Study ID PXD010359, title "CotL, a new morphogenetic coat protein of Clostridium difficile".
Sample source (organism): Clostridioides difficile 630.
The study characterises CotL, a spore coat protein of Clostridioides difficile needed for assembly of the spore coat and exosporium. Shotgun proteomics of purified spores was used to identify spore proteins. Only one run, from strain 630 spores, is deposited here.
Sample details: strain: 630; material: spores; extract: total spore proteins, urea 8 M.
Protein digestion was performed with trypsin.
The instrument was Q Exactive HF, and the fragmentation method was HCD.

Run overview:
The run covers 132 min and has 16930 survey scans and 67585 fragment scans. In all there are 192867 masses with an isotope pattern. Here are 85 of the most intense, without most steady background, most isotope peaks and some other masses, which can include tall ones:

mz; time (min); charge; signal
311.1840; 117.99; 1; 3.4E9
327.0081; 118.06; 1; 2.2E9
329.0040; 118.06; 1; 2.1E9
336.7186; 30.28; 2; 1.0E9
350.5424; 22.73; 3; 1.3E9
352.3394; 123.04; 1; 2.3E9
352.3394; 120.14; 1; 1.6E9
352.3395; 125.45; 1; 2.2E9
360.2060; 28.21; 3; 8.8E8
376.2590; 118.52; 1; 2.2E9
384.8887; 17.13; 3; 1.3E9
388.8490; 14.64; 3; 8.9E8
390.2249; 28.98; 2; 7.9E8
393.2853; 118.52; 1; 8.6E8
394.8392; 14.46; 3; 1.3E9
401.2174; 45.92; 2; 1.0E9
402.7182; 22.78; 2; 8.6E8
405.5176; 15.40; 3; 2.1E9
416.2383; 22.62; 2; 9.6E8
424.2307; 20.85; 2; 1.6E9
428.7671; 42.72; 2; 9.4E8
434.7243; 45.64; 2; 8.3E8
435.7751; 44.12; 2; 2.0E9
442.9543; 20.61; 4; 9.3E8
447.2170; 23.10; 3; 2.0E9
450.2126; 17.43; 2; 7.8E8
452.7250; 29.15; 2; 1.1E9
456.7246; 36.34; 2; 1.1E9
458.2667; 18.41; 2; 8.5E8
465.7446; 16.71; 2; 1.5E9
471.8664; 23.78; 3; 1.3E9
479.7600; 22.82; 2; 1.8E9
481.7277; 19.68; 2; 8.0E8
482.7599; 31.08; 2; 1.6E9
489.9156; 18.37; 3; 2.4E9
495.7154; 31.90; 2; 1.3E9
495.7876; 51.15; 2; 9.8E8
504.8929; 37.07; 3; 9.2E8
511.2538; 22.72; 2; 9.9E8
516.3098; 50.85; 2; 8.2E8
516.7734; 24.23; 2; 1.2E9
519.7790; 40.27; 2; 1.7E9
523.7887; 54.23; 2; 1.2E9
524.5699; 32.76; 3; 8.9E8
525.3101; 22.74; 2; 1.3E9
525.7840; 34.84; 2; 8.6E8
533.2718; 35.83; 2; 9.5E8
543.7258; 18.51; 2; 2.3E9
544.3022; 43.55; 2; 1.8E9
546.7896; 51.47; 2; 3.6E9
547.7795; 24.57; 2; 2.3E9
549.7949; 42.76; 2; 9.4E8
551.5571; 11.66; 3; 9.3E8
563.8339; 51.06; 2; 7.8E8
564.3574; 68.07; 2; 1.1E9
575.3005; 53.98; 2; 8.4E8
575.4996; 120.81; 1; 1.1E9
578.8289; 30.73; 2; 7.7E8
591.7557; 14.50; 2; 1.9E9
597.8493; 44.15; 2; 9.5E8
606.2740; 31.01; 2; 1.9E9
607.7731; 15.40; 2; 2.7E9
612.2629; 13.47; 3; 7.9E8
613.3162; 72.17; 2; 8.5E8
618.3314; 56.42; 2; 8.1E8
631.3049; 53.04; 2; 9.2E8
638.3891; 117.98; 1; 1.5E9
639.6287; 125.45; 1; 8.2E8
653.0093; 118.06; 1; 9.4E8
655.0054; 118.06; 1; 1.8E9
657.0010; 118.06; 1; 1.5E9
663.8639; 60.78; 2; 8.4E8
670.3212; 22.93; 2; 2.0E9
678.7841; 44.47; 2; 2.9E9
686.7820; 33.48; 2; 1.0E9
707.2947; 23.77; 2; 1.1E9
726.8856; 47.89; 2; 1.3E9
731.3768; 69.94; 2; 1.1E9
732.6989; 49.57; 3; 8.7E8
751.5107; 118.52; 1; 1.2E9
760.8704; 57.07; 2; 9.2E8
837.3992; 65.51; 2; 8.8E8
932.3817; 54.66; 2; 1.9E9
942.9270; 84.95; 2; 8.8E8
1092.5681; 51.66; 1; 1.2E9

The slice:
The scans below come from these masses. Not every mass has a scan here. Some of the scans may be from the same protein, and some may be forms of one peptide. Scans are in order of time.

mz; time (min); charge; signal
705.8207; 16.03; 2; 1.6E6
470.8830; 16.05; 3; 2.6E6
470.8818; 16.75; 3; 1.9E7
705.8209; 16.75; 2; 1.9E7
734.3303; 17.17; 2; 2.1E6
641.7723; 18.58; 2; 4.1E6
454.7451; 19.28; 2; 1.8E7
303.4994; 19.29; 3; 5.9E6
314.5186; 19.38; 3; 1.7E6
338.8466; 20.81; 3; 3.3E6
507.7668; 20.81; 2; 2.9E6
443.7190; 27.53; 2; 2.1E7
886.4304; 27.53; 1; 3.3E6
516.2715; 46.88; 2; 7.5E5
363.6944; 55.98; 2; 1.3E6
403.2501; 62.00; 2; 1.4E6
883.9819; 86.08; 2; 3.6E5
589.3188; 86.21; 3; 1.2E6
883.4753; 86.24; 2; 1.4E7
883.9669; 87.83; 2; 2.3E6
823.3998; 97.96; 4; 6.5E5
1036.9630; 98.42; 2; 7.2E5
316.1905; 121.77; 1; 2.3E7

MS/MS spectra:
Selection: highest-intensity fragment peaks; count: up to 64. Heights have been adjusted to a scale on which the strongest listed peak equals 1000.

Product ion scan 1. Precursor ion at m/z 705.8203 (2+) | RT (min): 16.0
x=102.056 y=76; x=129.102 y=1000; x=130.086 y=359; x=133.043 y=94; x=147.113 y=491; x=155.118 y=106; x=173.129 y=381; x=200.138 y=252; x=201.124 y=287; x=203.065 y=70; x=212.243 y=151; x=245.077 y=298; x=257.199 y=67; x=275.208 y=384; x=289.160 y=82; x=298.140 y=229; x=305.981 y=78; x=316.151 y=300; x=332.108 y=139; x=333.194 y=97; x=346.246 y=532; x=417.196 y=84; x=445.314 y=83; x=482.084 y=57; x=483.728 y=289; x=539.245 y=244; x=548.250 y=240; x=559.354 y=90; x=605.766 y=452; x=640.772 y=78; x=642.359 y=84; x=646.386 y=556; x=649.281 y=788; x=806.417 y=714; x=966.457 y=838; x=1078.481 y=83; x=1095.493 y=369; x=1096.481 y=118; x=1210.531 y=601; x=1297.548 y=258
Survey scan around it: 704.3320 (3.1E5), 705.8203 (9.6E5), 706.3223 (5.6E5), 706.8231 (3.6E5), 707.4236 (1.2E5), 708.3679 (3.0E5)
Likeliest peptide: LSDEC[Carbamidomethyl]C[Carbamidomethyl]SNVAKK
Confidence: almost certain, 99%
Source protein: Ferrous iron transport protein B (feoB, Q18C39)
Fragment annotation: 102.06 E immonium | 129.10 y1-H2O | 130.09 y1-NH3 | 133.04 C(cam) immonium | 147.11 y1 | 173.13 a2 | 200.14 internal-AK | 201.12 b2 | 203.07 internal-SD | 245.08 internal-DE | 257.20 y2-H2O | 275.21 y2 | 298.14 b3-H2O | 316.15 b3 | 332.11 internal-SDE | 346.25 y3 | 445.31 y4 | 483.73 y8++ | 539.25 y9-H2O++ | 548.25 y9++ | 559.35 y5 | 605.77 y10++ | 640.77 y11-NH3++ | 646.39 y6 | 649.28 y11++ | 806.42 y7 | 966.46 y8 | 1078.48 y9-NH3 | 1095.49 y9 | 1210.53 y10 | 1297.55 y11

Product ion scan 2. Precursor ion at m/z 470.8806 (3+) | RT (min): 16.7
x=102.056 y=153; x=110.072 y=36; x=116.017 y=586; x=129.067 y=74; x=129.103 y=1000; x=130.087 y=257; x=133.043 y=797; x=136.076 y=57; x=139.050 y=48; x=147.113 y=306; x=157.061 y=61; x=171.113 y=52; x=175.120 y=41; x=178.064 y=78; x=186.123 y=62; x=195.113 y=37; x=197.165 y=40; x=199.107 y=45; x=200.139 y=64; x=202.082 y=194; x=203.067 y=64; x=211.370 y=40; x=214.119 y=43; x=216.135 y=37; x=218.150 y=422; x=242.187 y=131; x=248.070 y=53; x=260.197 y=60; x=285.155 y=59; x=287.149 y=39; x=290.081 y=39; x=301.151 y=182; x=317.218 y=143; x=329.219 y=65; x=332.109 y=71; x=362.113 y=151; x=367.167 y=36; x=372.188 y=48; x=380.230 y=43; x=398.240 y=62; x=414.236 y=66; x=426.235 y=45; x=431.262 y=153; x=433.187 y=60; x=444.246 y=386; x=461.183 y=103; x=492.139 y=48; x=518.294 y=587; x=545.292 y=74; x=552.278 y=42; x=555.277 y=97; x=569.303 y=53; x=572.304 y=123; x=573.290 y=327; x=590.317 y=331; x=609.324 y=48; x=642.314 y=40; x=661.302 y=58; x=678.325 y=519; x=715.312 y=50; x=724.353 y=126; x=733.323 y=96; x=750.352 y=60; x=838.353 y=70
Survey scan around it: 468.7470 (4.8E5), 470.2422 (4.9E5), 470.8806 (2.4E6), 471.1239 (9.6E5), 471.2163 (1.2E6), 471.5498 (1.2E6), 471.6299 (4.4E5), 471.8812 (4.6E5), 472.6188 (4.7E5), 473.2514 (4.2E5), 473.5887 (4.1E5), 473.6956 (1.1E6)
Likeliest peptide: KLSDEC[Carbamidomethyl]C[Carbamidomethyl]SNVAK
Confidence: highly likely, 90%
Source protein: Ferrous iron transport protein B (feoB, Q18C39)
Fragment annotation: 102.06 E immonium | 129.10 y1-H2O | 130.09 y1-NH3 | 133.04 C(cam) immonium | 147.11 y1 | 171.11 internal-VA | 186.12 internal-NV-CO | 200.14 y2-H2O | 202.08 internal-SN | 203.07 internal-SD | 214.12 internal-NV | 216.14 y4++ | 218.15 y2 | 242.19 b2 | 248.07 internal-C[Carbamidomethyl]S | 285.16 internal-NVA | 287.15 b5++ | 290.08 internal-EC[Carbamidomethyl] | 301.15 internal-SNV | 317.22 y3 | 329.22 b3 | 332.11 internal-SDE | 362.11 internal-C[Carbamidomethyl]SN | 367.17 b6++ | 372.19 internal-SNVA | 414.24 y4-NH3 | 426.24 b4-H2O | 431.26 y4 | 444.25 b4 | 461.18 internal-C[Carbamidomethyl]SNV | 492.14 internal-SDEC[Carbamidomethyl] | 518.29 y5 | 545.29 a5 | 555.28 b5-H2O | 573.29 b5 | 661.30 y6-NH3 | 678.33 y6 | 715.31 b6-H2O | 733.32 b6 | 838.35 y7

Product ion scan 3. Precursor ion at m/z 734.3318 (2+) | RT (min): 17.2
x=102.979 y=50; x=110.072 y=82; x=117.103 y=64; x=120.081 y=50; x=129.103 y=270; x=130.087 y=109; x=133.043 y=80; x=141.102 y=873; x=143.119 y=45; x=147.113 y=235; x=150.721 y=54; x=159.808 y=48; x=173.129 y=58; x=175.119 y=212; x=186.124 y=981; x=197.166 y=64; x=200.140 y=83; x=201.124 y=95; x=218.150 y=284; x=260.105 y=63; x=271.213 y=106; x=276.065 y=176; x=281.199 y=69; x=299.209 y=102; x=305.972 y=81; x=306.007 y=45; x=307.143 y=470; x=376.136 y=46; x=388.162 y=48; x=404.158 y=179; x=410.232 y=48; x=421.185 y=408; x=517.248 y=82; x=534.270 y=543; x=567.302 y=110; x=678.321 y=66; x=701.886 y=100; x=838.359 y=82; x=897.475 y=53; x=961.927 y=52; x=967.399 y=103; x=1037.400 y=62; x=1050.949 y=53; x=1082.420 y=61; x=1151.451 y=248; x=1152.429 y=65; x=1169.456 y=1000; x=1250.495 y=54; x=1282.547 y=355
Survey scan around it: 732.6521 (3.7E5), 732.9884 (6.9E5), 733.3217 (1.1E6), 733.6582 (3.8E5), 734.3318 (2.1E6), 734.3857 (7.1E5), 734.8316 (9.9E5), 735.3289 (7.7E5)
Compared with scan 2, the neutral mass is about 57.03 Da heavier. Shared peaks include scan 2's y1, y2, y6 and y7. Shifted by that mass: scan 2's b2 to 299.21.
Likeliest peptide: [Carbamidomethyl]-KLSDEC[Carbamidomethyl]C[Carbamidomethyl]SNVAK
Confidence: about even, 55%
Other possibilities: K[Carbamidomethyl]LSDEC[Carbamidomethyl]C[Carbamidomethyl]SNVAK - less likely, 35%
The doubt is over which residue is modified.
Source protein: Ferrous iron transport protein B (feoB, Q18C39)
Fragment annotation for the leading candidate: 129.10 y1-H2O | 130.09 y1-NH3 | 133.04 C(cam) immonium | 147.11 y1 | 186.12 b1 | 200.14 y2-H2O | 201.12 y2-NH3 | 218.15 y2 | 271.21 a2 | 281.20 b2-H2O | 299.21 b2 | 678.32 y6 | 838.36 y7 | 967.40 y8 | 1037.40 b8 | 1082.42 y9 | 1151.45 b9 | 1152.43 y10-NH3 | 1169.46 y10 | 1282.55 y11

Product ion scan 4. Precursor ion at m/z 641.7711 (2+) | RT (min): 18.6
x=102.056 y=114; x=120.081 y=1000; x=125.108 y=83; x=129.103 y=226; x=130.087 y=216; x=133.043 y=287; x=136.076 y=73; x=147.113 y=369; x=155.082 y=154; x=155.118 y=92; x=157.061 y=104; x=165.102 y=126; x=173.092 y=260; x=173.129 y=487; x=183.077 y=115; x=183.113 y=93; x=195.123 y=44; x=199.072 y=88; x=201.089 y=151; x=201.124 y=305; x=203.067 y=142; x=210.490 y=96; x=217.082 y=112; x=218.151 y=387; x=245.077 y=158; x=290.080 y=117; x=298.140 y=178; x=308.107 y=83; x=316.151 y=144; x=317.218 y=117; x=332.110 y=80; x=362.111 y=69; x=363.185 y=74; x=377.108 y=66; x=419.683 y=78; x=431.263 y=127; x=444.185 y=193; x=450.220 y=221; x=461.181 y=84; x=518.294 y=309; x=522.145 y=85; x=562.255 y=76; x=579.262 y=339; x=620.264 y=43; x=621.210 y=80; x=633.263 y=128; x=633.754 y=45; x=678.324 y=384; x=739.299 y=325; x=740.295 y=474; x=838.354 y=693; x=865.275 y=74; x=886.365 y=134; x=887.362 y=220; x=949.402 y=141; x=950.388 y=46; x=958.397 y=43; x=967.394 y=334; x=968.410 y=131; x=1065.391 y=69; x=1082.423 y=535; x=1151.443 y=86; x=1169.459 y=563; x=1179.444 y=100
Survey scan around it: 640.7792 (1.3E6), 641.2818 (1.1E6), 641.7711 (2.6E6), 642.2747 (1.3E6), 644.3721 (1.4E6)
Compared with scan 2, the neutral mass is about 128.09 Da lighter. Shared peaks include scan 2's y1, y2, y3, y4, y5, y6 and y7. Shifted by that mass: scan 2's b3 to 201.12 (b2 here), b4 to 316.15 (b3 here).
Likeliest peptide: LSDEC[Carbamidomethyl]C[Carbamidomethyl]SNVAK
Confidence: almost certain, 99%
Source protein: Ferrous iron transport protein B (feoB, Q18C39)
Fragment annotation: 102.06 E immonium | 129.10 y1-H2O | 130.09 y1-NH3 | 133.04 C(cam) immonium | 147.11 y1 | 173.13 a2 | 183.11 b2-H2O | 201.12 b2 | 203.07 internal-SD | 217.08 internal-DE-CO | 218.15 y2 | 245.08 internal-DE | 290.08 internal-EC[Carbamidomethyl] | 298.14 b3-H2O | 316.15 b3 | 317.22 y3 | 332.11 internal-SDE | 362.11 internal-C[Carbamidomethyl]SN | 419.68 y7++ | 431.26 y4 | 461.18 internal-C[Carbamidomethyl]SNV | 518.29 y5 | 522.15 internal-C[Carbamidomethyl]C[Carbamidomethyl]SN | 633.26 prec-NH3++ | 678.32 y6 | 838.35 y7 | 967.39 y8 | 1065.39 b9 | 1082.42 y9 | 1151.44 y10-H2O | 1169.46 y10

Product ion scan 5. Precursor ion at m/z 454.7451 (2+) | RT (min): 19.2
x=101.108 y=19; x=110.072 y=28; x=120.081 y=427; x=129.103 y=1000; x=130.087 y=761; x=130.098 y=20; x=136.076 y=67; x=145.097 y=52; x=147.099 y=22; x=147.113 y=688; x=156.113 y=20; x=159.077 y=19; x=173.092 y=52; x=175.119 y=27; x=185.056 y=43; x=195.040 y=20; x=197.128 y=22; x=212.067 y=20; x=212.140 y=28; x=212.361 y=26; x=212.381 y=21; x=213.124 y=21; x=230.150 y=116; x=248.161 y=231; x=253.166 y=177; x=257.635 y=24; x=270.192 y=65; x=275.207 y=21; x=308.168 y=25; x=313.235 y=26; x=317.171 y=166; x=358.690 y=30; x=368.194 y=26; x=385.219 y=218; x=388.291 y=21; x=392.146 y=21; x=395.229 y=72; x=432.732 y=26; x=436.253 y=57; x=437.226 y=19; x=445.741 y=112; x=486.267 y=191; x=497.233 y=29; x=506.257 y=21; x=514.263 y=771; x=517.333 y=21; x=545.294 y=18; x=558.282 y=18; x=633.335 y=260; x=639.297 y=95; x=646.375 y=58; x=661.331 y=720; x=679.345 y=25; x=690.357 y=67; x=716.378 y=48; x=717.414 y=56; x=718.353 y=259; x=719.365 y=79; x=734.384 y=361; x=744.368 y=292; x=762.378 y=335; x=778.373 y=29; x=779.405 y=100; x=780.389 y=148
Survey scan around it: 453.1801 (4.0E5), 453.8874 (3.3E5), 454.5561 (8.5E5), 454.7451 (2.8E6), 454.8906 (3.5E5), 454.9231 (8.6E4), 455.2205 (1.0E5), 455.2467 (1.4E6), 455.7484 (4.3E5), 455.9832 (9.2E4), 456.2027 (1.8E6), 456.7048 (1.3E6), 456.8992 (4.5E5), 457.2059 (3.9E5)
Likeliest peptide: IRDEFTK
Confidence: almost certain, 99%
Source protein: Ferrous iron transport protein B (feoB, Q18C39)
Fragment annotation: 101.11 K immonium | 120.08 F immonium | 129.10 y1-H2O | 130.09 y1-NH3 | 147.11 y1 | 230.15 y2-H2O | 248.16 y2 | 253.17 b2-NH3 | 257.64 b4++ | 270.19 b2 | 368.19 b3-NH3 | 385.22 b3 | 392.15 internal-DEF | 395.23 y3 | 445.74 prec-H2O++ | 486.27 a4 | 497.23 b4-NH3 | 506.26 y4-H2O | 514.26 b4 | 633.34 a5 | 639.30 y5 | 661.33 b5 | 734.38 a6 | 744.37 b6-H2O | 762.38 b6 | 778.37 y6-NH3
Looks chimeric with: DNQDATAEELKK, charge 3, m/z 454.56; its peaks: 275.21 y2 | 388.29 y3 | 517.33 y4 | 646.38 y5 | 717.41 y6

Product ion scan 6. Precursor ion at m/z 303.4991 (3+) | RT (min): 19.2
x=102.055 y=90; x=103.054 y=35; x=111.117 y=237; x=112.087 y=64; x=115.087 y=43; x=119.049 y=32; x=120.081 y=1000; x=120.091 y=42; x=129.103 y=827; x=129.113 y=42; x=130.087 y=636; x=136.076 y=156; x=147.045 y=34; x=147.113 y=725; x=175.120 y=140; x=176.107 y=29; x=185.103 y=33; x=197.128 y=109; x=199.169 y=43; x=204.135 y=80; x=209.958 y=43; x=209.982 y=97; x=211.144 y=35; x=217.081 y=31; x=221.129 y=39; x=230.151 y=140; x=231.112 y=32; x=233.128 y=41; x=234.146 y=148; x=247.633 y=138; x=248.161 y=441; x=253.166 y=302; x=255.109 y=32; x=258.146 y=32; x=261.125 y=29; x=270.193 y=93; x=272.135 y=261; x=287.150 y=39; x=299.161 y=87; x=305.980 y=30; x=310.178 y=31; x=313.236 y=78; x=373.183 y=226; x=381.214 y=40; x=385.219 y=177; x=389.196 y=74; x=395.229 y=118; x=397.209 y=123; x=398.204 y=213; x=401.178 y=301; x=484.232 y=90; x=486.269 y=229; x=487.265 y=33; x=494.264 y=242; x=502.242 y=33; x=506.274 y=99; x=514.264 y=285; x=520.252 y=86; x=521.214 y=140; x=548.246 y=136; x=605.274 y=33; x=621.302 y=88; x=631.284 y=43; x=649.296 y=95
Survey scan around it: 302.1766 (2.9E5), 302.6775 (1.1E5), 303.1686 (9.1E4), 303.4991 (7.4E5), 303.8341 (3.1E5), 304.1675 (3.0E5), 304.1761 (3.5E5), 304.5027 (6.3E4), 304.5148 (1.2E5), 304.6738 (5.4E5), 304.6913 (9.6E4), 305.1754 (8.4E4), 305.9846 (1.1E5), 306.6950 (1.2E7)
The same neutral mass as scan 5, in a different charge state and at about the same time. Shared peaks include that scan's b2, b3, b4, y1, y2 and y3.
Likeliest peptide: IRDEFTK
Confidence: almost certain, 99%
Source protein: Ferrous iron transport protein B (feoB, Q18C39)
Fragment annotation: 102.06 E immonium | 112.09 R-NH3 immonium | 120.08 F immonium | 129.10 y1-H2O | 129.11 R immonium | 130.09 y1-NH3 | 147.11 y1 | 230.15 y2-H2O | 248.16 y2 | 253.17 b2-NH3 | 270.19 b2 | 272.14 internal-RD | 373.18 b6-NH3++ | 385.22 b3 | 389.20 y6-H2O++ | 395.23 y3 | 398.20 y6++ | 401.18 internal-RDE | 486.27 a4 | 514.26 b4 | 548.25 internal-RDEF

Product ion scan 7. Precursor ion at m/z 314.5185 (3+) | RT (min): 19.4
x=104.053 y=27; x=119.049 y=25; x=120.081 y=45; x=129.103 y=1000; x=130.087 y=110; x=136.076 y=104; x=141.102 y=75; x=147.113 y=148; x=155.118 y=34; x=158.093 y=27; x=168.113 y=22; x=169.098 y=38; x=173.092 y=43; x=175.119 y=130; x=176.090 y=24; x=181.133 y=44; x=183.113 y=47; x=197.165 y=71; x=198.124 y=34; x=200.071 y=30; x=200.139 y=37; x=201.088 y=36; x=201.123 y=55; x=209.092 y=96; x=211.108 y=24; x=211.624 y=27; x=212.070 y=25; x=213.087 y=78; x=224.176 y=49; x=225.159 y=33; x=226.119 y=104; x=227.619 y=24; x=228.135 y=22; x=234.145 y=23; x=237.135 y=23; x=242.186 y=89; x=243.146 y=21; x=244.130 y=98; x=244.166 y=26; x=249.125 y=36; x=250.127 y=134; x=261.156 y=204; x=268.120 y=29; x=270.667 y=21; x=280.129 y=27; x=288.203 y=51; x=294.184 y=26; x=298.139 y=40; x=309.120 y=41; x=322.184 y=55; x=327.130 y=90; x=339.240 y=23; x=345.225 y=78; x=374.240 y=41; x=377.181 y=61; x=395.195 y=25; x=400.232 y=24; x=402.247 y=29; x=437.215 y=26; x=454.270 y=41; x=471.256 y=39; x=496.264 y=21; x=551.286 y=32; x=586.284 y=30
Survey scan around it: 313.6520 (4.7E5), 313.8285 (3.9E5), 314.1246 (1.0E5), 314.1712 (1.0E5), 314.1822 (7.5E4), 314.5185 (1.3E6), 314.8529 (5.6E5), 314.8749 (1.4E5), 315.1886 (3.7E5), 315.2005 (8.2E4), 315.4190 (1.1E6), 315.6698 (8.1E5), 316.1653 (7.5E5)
Likeliest peptide: KIPDNINK
Confidence: almost certain, 99%
Source protein: Ferrous iron transport protein B (feoB, Q18C39)
Fragment annotation: 129.10 y1-H2O | 130.09 y1-NH3 | 147.11 y1 | 224.18 b2-H2O | 225.16 b2-NH3 | 242.19 b2 | 243.15 y2-H2O | 244.13 y2-NH3 | 261.16 y2 | 327.13 internal-PDN | 339.24 b3 | 374.24 y3 | 454.27 b4 | 471.26 y4-NH3 | 551.29 b5-NH3 | 586.28 y5-NH3

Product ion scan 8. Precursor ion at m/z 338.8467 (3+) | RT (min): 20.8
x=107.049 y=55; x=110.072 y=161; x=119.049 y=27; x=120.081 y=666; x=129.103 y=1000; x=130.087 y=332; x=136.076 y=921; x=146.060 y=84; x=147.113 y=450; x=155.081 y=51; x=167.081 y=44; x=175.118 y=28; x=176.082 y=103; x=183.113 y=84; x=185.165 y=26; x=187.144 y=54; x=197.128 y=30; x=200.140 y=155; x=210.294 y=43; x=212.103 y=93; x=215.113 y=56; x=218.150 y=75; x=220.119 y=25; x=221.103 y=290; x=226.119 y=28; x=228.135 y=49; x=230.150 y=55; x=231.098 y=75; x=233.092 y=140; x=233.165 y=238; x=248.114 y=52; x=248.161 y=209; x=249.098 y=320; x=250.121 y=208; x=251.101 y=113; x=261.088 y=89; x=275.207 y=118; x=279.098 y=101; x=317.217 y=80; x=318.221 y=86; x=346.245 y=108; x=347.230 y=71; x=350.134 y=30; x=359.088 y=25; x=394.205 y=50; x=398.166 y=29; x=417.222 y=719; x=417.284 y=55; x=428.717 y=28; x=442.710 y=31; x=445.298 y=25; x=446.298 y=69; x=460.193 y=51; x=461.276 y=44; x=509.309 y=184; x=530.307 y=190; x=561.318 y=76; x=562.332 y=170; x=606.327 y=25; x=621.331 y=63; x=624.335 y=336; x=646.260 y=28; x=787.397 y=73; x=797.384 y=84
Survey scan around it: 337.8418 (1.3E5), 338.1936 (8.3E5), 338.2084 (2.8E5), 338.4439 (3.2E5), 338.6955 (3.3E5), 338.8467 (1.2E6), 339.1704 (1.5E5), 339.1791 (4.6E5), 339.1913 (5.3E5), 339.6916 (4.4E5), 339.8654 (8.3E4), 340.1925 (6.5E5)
Likeliest peptide: INYDYAKK
Confidence: almost certain, 98%
Source protein: Ferrous iron transport protein B (feoB, Q18C39)
Fragment annotation: 129.10 y1-H2O | 130.09 y1-NH3 | 136.08 Y immonium | 147.11 y1 | 200.14 a2 | 228.14 b2 | 275.21 y2 | 346.25 y3 | 350.13 internal-DYA | 394.21 y6++ | 442.71 y7-NH3++ | 509.31 y4 | 606.33 y5-H2O | 624.34 y5 | 787.40 y6

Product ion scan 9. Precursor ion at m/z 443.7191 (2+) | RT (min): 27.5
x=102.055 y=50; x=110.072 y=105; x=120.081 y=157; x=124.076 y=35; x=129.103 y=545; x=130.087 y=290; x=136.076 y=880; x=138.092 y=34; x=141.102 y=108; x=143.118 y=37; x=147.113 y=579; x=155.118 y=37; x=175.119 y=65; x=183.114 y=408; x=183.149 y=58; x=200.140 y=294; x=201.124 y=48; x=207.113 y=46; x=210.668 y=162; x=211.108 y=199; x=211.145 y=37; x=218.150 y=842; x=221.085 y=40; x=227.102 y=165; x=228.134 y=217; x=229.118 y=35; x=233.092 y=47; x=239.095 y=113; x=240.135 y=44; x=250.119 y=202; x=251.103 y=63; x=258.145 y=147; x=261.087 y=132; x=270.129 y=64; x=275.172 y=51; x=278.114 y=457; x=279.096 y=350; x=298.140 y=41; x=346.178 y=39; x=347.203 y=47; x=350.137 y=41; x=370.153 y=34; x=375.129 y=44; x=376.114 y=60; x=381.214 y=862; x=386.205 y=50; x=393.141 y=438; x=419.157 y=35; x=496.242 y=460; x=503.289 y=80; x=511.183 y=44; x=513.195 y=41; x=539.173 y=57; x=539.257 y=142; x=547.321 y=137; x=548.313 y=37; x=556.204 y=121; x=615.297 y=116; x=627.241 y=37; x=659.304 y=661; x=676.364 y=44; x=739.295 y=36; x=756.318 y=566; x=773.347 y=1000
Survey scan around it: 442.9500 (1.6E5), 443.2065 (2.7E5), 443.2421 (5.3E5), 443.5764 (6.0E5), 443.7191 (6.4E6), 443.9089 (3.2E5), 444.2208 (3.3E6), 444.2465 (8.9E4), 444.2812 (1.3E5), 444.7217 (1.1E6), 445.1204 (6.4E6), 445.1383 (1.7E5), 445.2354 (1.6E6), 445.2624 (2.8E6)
Against scan 8, this peptide measures about 128.09 Da lighter. Recurring here: scan 8's b2 and y1. Moved by the same mass: that scan's y3 to 218.15 (y2 here), y4 to 381.21 (y3 here), y5 to 496.24 (y4 here), y6 to 659.30 (y5 here).
Likeliest peptide: INYDYAK
Confidence: almost certain, 99%
Source protein: Ferrous iron transport protein B (feoB, Q18C39)
Fragment annotation: 129.10 y1-H2O | 130.09 y1-NH3 | 136.08 Y immonium | 147.11 y1 | 200.14 a2 | 201.12 y2-NH3 | 211.11 b2-NH3 | 218.15 y2 | 228.13 b2 | 250.12 internal-NY-CO | 251.10 internal-YD-CO | 278.11 internal-NY | 279.10 internal-YD | 350.14 internal-DYA | 381.21 y3 | 393.14 internal-NYD | 496.24 y4 | 513.20 internal-YDYA | 556.20 internal-NYDY | 659.30 y5 | 756.32 y6-NH3 | 773.35 y6

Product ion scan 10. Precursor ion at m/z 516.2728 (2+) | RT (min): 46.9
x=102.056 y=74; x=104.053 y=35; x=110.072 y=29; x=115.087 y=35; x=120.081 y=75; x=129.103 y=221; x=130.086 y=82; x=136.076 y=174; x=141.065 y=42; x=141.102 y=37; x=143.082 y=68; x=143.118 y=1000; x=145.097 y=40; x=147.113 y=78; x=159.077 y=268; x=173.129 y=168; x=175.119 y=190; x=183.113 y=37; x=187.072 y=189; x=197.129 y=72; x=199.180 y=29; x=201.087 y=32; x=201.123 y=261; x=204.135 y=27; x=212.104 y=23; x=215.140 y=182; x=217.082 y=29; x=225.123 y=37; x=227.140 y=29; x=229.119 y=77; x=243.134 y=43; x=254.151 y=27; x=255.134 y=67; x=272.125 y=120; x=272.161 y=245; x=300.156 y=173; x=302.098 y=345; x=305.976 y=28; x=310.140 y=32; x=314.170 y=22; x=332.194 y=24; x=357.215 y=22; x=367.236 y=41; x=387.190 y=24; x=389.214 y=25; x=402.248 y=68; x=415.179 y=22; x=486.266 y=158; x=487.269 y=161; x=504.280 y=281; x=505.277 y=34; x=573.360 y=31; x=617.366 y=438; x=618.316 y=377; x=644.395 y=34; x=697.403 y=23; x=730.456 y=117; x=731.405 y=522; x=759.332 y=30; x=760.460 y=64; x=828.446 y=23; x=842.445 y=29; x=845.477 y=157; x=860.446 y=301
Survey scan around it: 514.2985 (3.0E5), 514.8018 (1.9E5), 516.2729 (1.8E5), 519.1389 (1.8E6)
Likeliest peptide: DADIITVER
Confidence: almost certain, 99%
Source protein: tRNA 5-hydroxyuridine methyltransferase (trmR, Q18B89)
Fragment annotation: 102.06 E immonium | 159.08 a2 | 175.12 y1 | 187.07 b2 | 300.16 internal-ADI | 302.10 b3 | 357.22 y6-NH3++ | 387.19 a4 | 415.18 b4 | 486.27 y4-H2O | 504.28 y4 | 617.37 y5 | 730.46 y6 | 828.45 y7-NH3 | 845.48 y7

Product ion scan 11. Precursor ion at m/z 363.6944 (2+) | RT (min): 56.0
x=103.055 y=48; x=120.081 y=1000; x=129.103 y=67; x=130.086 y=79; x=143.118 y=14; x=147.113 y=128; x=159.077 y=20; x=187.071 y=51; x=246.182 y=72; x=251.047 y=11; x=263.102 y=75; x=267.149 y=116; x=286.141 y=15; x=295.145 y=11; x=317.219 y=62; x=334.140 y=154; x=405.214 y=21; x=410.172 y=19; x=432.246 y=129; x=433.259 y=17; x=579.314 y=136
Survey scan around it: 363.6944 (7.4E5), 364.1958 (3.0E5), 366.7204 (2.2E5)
Likeliest peptide: no confident match

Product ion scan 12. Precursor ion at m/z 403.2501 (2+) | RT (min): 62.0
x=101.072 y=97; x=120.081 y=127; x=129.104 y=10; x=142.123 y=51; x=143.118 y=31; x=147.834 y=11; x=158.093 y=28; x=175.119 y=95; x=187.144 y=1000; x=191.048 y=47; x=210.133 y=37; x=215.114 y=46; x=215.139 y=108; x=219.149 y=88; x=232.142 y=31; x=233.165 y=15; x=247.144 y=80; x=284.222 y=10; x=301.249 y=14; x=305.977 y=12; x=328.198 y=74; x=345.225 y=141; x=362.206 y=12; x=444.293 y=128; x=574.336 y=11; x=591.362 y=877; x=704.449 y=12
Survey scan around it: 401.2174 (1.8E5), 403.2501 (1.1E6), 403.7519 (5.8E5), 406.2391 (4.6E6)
Likeliest peptide: TIFVLGR
Confidence: almost certain, 99%
Source protein: Ferrous iron transport protein B (feoB, Q18C39)
Fragment annotation: 120.08 F immonium | 158.09 y1-NH3 | 175.12 y1 | 187.14 a2 | 215.11 y2-NH3 | 215.14 b2 | 219.15 internal-FV-CO | 232.14 y2 | 247.14 internal-FV | 328.20 y3-NH3 | 345.23 y3 | 362.21 b3 | 444.29 y4 | 574.34 y5-NH3 | 591.36 y5 | 704.45 y6

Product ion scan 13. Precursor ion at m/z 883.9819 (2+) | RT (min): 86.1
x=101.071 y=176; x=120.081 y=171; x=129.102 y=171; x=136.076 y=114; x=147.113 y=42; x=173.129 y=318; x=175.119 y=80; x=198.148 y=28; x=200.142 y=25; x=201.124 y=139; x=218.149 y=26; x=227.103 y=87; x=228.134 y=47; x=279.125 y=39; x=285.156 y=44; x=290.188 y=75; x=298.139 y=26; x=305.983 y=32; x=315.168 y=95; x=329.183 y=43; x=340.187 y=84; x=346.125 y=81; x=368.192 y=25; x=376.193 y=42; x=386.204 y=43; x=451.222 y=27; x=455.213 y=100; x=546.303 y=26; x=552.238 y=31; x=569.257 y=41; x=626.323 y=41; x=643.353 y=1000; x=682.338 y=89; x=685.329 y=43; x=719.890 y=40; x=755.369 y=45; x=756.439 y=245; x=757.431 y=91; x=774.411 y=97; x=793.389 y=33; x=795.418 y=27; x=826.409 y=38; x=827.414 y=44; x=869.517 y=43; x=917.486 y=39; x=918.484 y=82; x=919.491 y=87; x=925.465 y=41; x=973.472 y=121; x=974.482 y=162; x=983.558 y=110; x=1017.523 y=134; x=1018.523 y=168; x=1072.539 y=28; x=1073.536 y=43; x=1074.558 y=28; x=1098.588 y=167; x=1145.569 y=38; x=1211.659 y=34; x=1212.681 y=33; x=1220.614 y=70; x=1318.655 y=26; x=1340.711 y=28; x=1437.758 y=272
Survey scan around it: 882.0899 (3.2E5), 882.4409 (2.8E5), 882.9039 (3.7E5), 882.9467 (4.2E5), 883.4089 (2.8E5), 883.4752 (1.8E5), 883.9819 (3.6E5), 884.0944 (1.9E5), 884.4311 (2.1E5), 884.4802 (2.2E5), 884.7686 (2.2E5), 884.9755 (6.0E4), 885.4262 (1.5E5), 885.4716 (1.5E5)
Likeliest peptide: SIQPELDNIIPGINSR isolated at M+1
Confidence: almost certain, 99%
Source protein: Ferrous iron transport protein B (feoB, Q18C39)
Fragment annotation: 101.07 Q immonium | 173.13 a2 | 175.12 y1 | 201.12 b2 | 227.10 internal-PE | 228.13 internal-NI | 285.16 internal-GIN | 315.17 internal-INS | 329.18 b3 | 340.19 internal-PEL | 376.19 y3 | 455.21 internal-PELD | 546.30 y5 | 569.26 internal-PELDN | 626.32 y6-NH3 | 643.35 y6 | 682.34 internal-PELDNI | 756.44 y7 | 774.41 y14-H2O++ | 869.52 y8 | 983.56 y9 | 1098.59 y10 | 1211.66 y11 | 1340.71 y12 | 1437.76 y13

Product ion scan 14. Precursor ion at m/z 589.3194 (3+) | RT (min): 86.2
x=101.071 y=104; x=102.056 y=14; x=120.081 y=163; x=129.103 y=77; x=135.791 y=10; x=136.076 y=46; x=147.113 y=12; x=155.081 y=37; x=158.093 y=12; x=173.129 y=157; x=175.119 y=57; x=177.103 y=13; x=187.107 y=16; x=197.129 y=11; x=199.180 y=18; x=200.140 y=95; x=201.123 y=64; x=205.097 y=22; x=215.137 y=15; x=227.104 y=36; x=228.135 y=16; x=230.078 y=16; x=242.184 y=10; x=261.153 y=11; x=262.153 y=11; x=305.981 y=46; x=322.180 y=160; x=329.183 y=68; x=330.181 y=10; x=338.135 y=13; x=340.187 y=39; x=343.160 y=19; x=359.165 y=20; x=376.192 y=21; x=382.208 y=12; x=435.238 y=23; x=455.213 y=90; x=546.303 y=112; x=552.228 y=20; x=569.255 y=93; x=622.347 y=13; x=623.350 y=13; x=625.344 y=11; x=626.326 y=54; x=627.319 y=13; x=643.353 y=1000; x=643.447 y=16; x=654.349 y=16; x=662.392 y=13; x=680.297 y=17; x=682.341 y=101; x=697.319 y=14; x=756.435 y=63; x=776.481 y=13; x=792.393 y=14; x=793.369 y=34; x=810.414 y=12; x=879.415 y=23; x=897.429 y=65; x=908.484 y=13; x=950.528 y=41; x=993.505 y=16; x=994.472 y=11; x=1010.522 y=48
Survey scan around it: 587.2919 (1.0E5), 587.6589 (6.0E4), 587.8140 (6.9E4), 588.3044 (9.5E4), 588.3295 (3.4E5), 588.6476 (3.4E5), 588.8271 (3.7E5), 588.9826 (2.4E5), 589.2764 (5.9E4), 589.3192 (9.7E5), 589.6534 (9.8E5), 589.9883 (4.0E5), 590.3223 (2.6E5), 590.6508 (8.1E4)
Likeliest peptide: SIQPELDNIIPGINSR
Confidence: almost certain, 99%
Source protein: Ferrous iron transport protein B (feoB, Q18C39)
Fragment annotation: 101.07 Q immonium | 102.06 E immonium | 155.08 internal-PG | 158.09 y1-NH3 | 173.13 a2 | 175.12 y1 | 200.14 internal-NI-CO | 201.12 b2 | 227.10 internal-PE | 228.14 internal-NI | 230.08 internal-DN | 262.15 y2 | 322.18 y6++ | 329.18 b3 | 340.19 internal-PEL | 343.16 internal-LDN | 359.17 y3-NH3 | 376.19 y3 | 382.21 internal-PGIN | 455.21 internal-PELD | 546.30 y5 | 569.26 internal-PELDN | 625.34 y6-H2O | 626.33 y6-NH3 | 643.35 y6 | 682.34 internal-PELDNI | 756.44 y7 | 879.42 b8-H2O | 897.43 b8 | 993.51 b9-NH3 | 1010.52 b9

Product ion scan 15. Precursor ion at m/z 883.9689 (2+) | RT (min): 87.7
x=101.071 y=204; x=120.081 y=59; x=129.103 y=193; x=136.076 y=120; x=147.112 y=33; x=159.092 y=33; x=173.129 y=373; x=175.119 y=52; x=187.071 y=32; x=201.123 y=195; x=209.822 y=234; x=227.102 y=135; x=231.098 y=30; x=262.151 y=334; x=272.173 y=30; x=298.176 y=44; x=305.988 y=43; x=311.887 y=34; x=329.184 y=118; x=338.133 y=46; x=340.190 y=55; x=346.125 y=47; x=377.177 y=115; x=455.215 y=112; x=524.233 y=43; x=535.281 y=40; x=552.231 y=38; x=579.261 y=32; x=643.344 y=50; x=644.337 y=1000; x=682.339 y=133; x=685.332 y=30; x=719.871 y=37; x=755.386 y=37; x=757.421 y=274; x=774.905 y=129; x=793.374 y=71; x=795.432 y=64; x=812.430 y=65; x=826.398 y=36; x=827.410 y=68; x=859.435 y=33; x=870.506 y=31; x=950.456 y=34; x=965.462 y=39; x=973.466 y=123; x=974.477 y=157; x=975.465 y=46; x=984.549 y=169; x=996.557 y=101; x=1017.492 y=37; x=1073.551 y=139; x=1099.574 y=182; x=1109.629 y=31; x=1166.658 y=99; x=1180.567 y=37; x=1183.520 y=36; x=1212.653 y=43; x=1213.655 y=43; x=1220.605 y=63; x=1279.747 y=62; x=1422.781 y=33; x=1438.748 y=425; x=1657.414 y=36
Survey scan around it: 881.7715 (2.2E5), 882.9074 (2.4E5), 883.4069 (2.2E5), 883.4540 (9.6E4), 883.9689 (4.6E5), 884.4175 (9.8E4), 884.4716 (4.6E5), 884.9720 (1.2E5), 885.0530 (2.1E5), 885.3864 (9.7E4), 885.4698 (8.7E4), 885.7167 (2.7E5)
Against scan 14, this peptide measures about 0.99 Da heavier. The peaks in common include scan 14's b2, b3, y1 and y2. Moved by the same mass: that scan's y3 to 377.18, y6 to 644.34, y7 to 757.42.
Likeliest peptide: SIQPELDNIIPGIN[Deamidated]SR
Confidence: almost certain, 99%
Source protein: Ferrous iron transport protein B (feoB, Q18C39)
Fragment annotation: 101.07 Q immonium | 173.13 a2 | 175.12 y1 | 201.12 b2 | 227.10 internal-PE | 262.15 y2 | 329.18 b3 | 377.18 y3 | 455.22 internal-PELD | 644.34 y6 | 682.34 internal-PELDNI | 757.42 y7 | 774.91 y14-H2O++ | 870.51 y8 | 984.55 y9 | 1099.57 y10 | 1212.65 y11 | 1213.66 y11 isotope | 1438.75 y13

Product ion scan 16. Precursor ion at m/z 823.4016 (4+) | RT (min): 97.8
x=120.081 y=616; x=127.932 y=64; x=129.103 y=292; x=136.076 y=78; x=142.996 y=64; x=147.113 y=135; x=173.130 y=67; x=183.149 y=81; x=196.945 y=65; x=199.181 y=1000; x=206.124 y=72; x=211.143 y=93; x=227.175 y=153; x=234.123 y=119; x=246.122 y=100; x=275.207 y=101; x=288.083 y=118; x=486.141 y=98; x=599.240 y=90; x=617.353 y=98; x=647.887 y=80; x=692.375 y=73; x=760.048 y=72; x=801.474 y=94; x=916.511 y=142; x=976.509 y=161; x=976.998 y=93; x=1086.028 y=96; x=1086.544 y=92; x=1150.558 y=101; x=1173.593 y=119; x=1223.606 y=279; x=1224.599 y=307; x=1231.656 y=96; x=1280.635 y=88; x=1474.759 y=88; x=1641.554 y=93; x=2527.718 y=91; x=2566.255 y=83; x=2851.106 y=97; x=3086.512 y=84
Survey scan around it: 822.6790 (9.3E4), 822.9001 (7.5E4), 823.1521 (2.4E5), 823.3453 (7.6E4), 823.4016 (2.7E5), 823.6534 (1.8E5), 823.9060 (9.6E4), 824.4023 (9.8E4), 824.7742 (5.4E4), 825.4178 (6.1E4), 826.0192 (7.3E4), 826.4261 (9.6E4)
Likeliest peptide: LIDGDESIFESMSNYIDKDSIDAINEVKK isolated at M+2
Confidence: about even, 50%
Other possibilities: LIDGDESIFESMSN[Deamidated]YIDKDSIDAINEVKK isolated at M+1 - less likely, 35%
A deamidated peptide is hard to tell from a heavier isotope of the unmodified one.
Source protein: Ferrous iron transport protein B (feoB, Q18C39)
Fragment annotation for the leading candidate: 120.08 F immonium | 129.10 y1-H2O | 136.08 Y immonium | 147.11 y1 | 199.18 a2 | 227.18 b2 | 275.21 y2 | 288.08 internal-DGD | 617.35 y5 | 801.47 y7 | 916.51 y8 | 976.51 y17++ | 1223.61 y21++ | 1231.66 y11 | 1474.76 y13

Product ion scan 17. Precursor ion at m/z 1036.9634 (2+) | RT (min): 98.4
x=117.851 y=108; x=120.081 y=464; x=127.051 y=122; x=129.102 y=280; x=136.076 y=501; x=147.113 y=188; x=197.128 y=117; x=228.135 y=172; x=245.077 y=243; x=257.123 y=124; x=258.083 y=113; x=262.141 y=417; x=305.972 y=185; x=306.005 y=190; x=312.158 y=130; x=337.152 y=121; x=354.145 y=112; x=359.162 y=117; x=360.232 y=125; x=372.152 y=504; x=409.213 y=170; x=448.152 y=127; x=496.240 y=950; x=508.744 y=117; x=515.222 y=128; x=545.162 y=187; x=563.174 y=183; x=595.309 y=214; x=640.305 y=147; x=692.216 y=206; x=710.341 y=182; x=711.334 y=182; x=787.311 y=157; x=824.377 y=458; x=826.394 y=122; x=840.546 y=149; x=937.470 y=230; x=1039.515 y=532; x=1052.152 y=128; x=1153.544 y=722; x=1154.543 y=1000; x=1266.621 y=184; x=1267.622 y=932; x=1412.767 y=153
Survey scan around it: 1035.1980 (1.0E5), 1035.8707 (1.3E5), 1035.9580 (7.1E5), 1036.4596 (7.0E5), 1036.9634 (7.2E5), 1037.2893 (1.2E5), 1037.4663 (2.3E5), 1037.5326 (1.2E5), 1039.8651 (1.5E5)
Likeliest peptide: N[Deamidated]GSGMDELLDTLNDVSFDK isolated at M+2
Confidence: highly likely, 90%
Source protein: Ferrous iron transport protein B (feoB, Q18C39)
Fragment annotation: 120.08 F immonium | 129.10 y1-H2O | 147.11 y1 | 228.14 internal-LN | 245.08 internal-DE | 262.14 y2 | 409.21 y3 | 448.15 b5 | 496.24 y4 | 545.16 b6-H2O | 563.17 b6 | 595.31 y5 | 692.22 b7 | 710.34 y6 | 824.38 y7 | 937.47 y8 | 1153.54 y10 | 1154.54 y10 isotope | 1266.62 y11 | 1267.62 y11 isotope

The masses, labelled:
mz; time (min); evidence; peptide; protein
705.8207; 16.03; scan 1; LSDEC[Carbamidomethyl]C[Carbamidomethyl]SNVAKK; feoB
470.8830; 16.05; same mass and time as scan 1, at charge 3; LSDEC[Carbamidomethyl]C[Carbamidomethyl]SNVAKK; feoB
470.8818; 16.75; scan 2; KLSDEC[Carbamidomethyl]C[Carbamidomethyl]SNVAK; feoB
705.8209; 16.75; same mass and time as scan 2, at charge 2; KLSDEC[Carbamidomethyl]C[Carbamidomethyl]SNVAK; feoB
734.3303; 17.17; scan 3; [Carbamidomethyl]-KLSDEC[Carbamidomethyl]C[Carbamidomethyl]SNVAK (site uncertain); feoB
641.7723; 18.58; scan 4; LSDEC[Carbamidomethyl]C[Carbamidomethyl]SNVAK; feoB
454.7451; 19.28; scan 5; IRDEFTK; feoB
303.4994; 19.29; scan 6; IRDEFTK; feoB
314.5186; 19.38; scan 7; KIPDNINK; feoB
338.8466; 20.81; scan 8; INYDYAKK; feoB
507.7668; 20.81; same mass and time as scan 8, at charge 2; INYDYAKK; feoB
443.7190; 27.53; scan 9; INYDYAK; feoB
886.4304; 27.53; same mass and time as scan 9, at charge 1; INYDYAK; feoB
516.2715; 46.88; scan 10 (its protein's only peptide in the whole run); DADIITVER; trmR (rests on one peptide)
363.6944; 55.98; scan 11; no label; -
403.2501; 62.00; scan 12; TIFVLGR; feoB
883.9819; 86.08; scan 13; SIQPELDNIIPGINSR isolated at M+1; feoB
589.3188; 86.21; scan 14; SIQPELDNIIPGINSR; feoB
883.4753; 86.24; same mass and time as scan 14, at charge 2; SIQPELDNIIPGINSR; feoB
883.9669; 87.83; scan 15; SIQPELDNIIPGIN[Deamidated]SR; feoB
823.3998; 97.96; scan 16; LIDGDESIFESMSNYIDKDSIDAINEVKK isolated at M+2 (uncertain); feoB
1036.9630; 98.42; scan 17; N[Deamidated]GSGMDELLDTLNDVSFDK isolated at M+2; feoB
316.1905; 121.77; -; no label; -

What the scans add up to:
- Scans 1, 2, 3, 4, 5, 6, 7, 8, 9, 12, 13, 14, 15, 16 and 17: 11 peptides of Ferrous iron transport protein B (feoB, Q18C39). These scans cover residues 170-188, 208-223, 229-265, 268-294 and 547-553 of its 706 residues.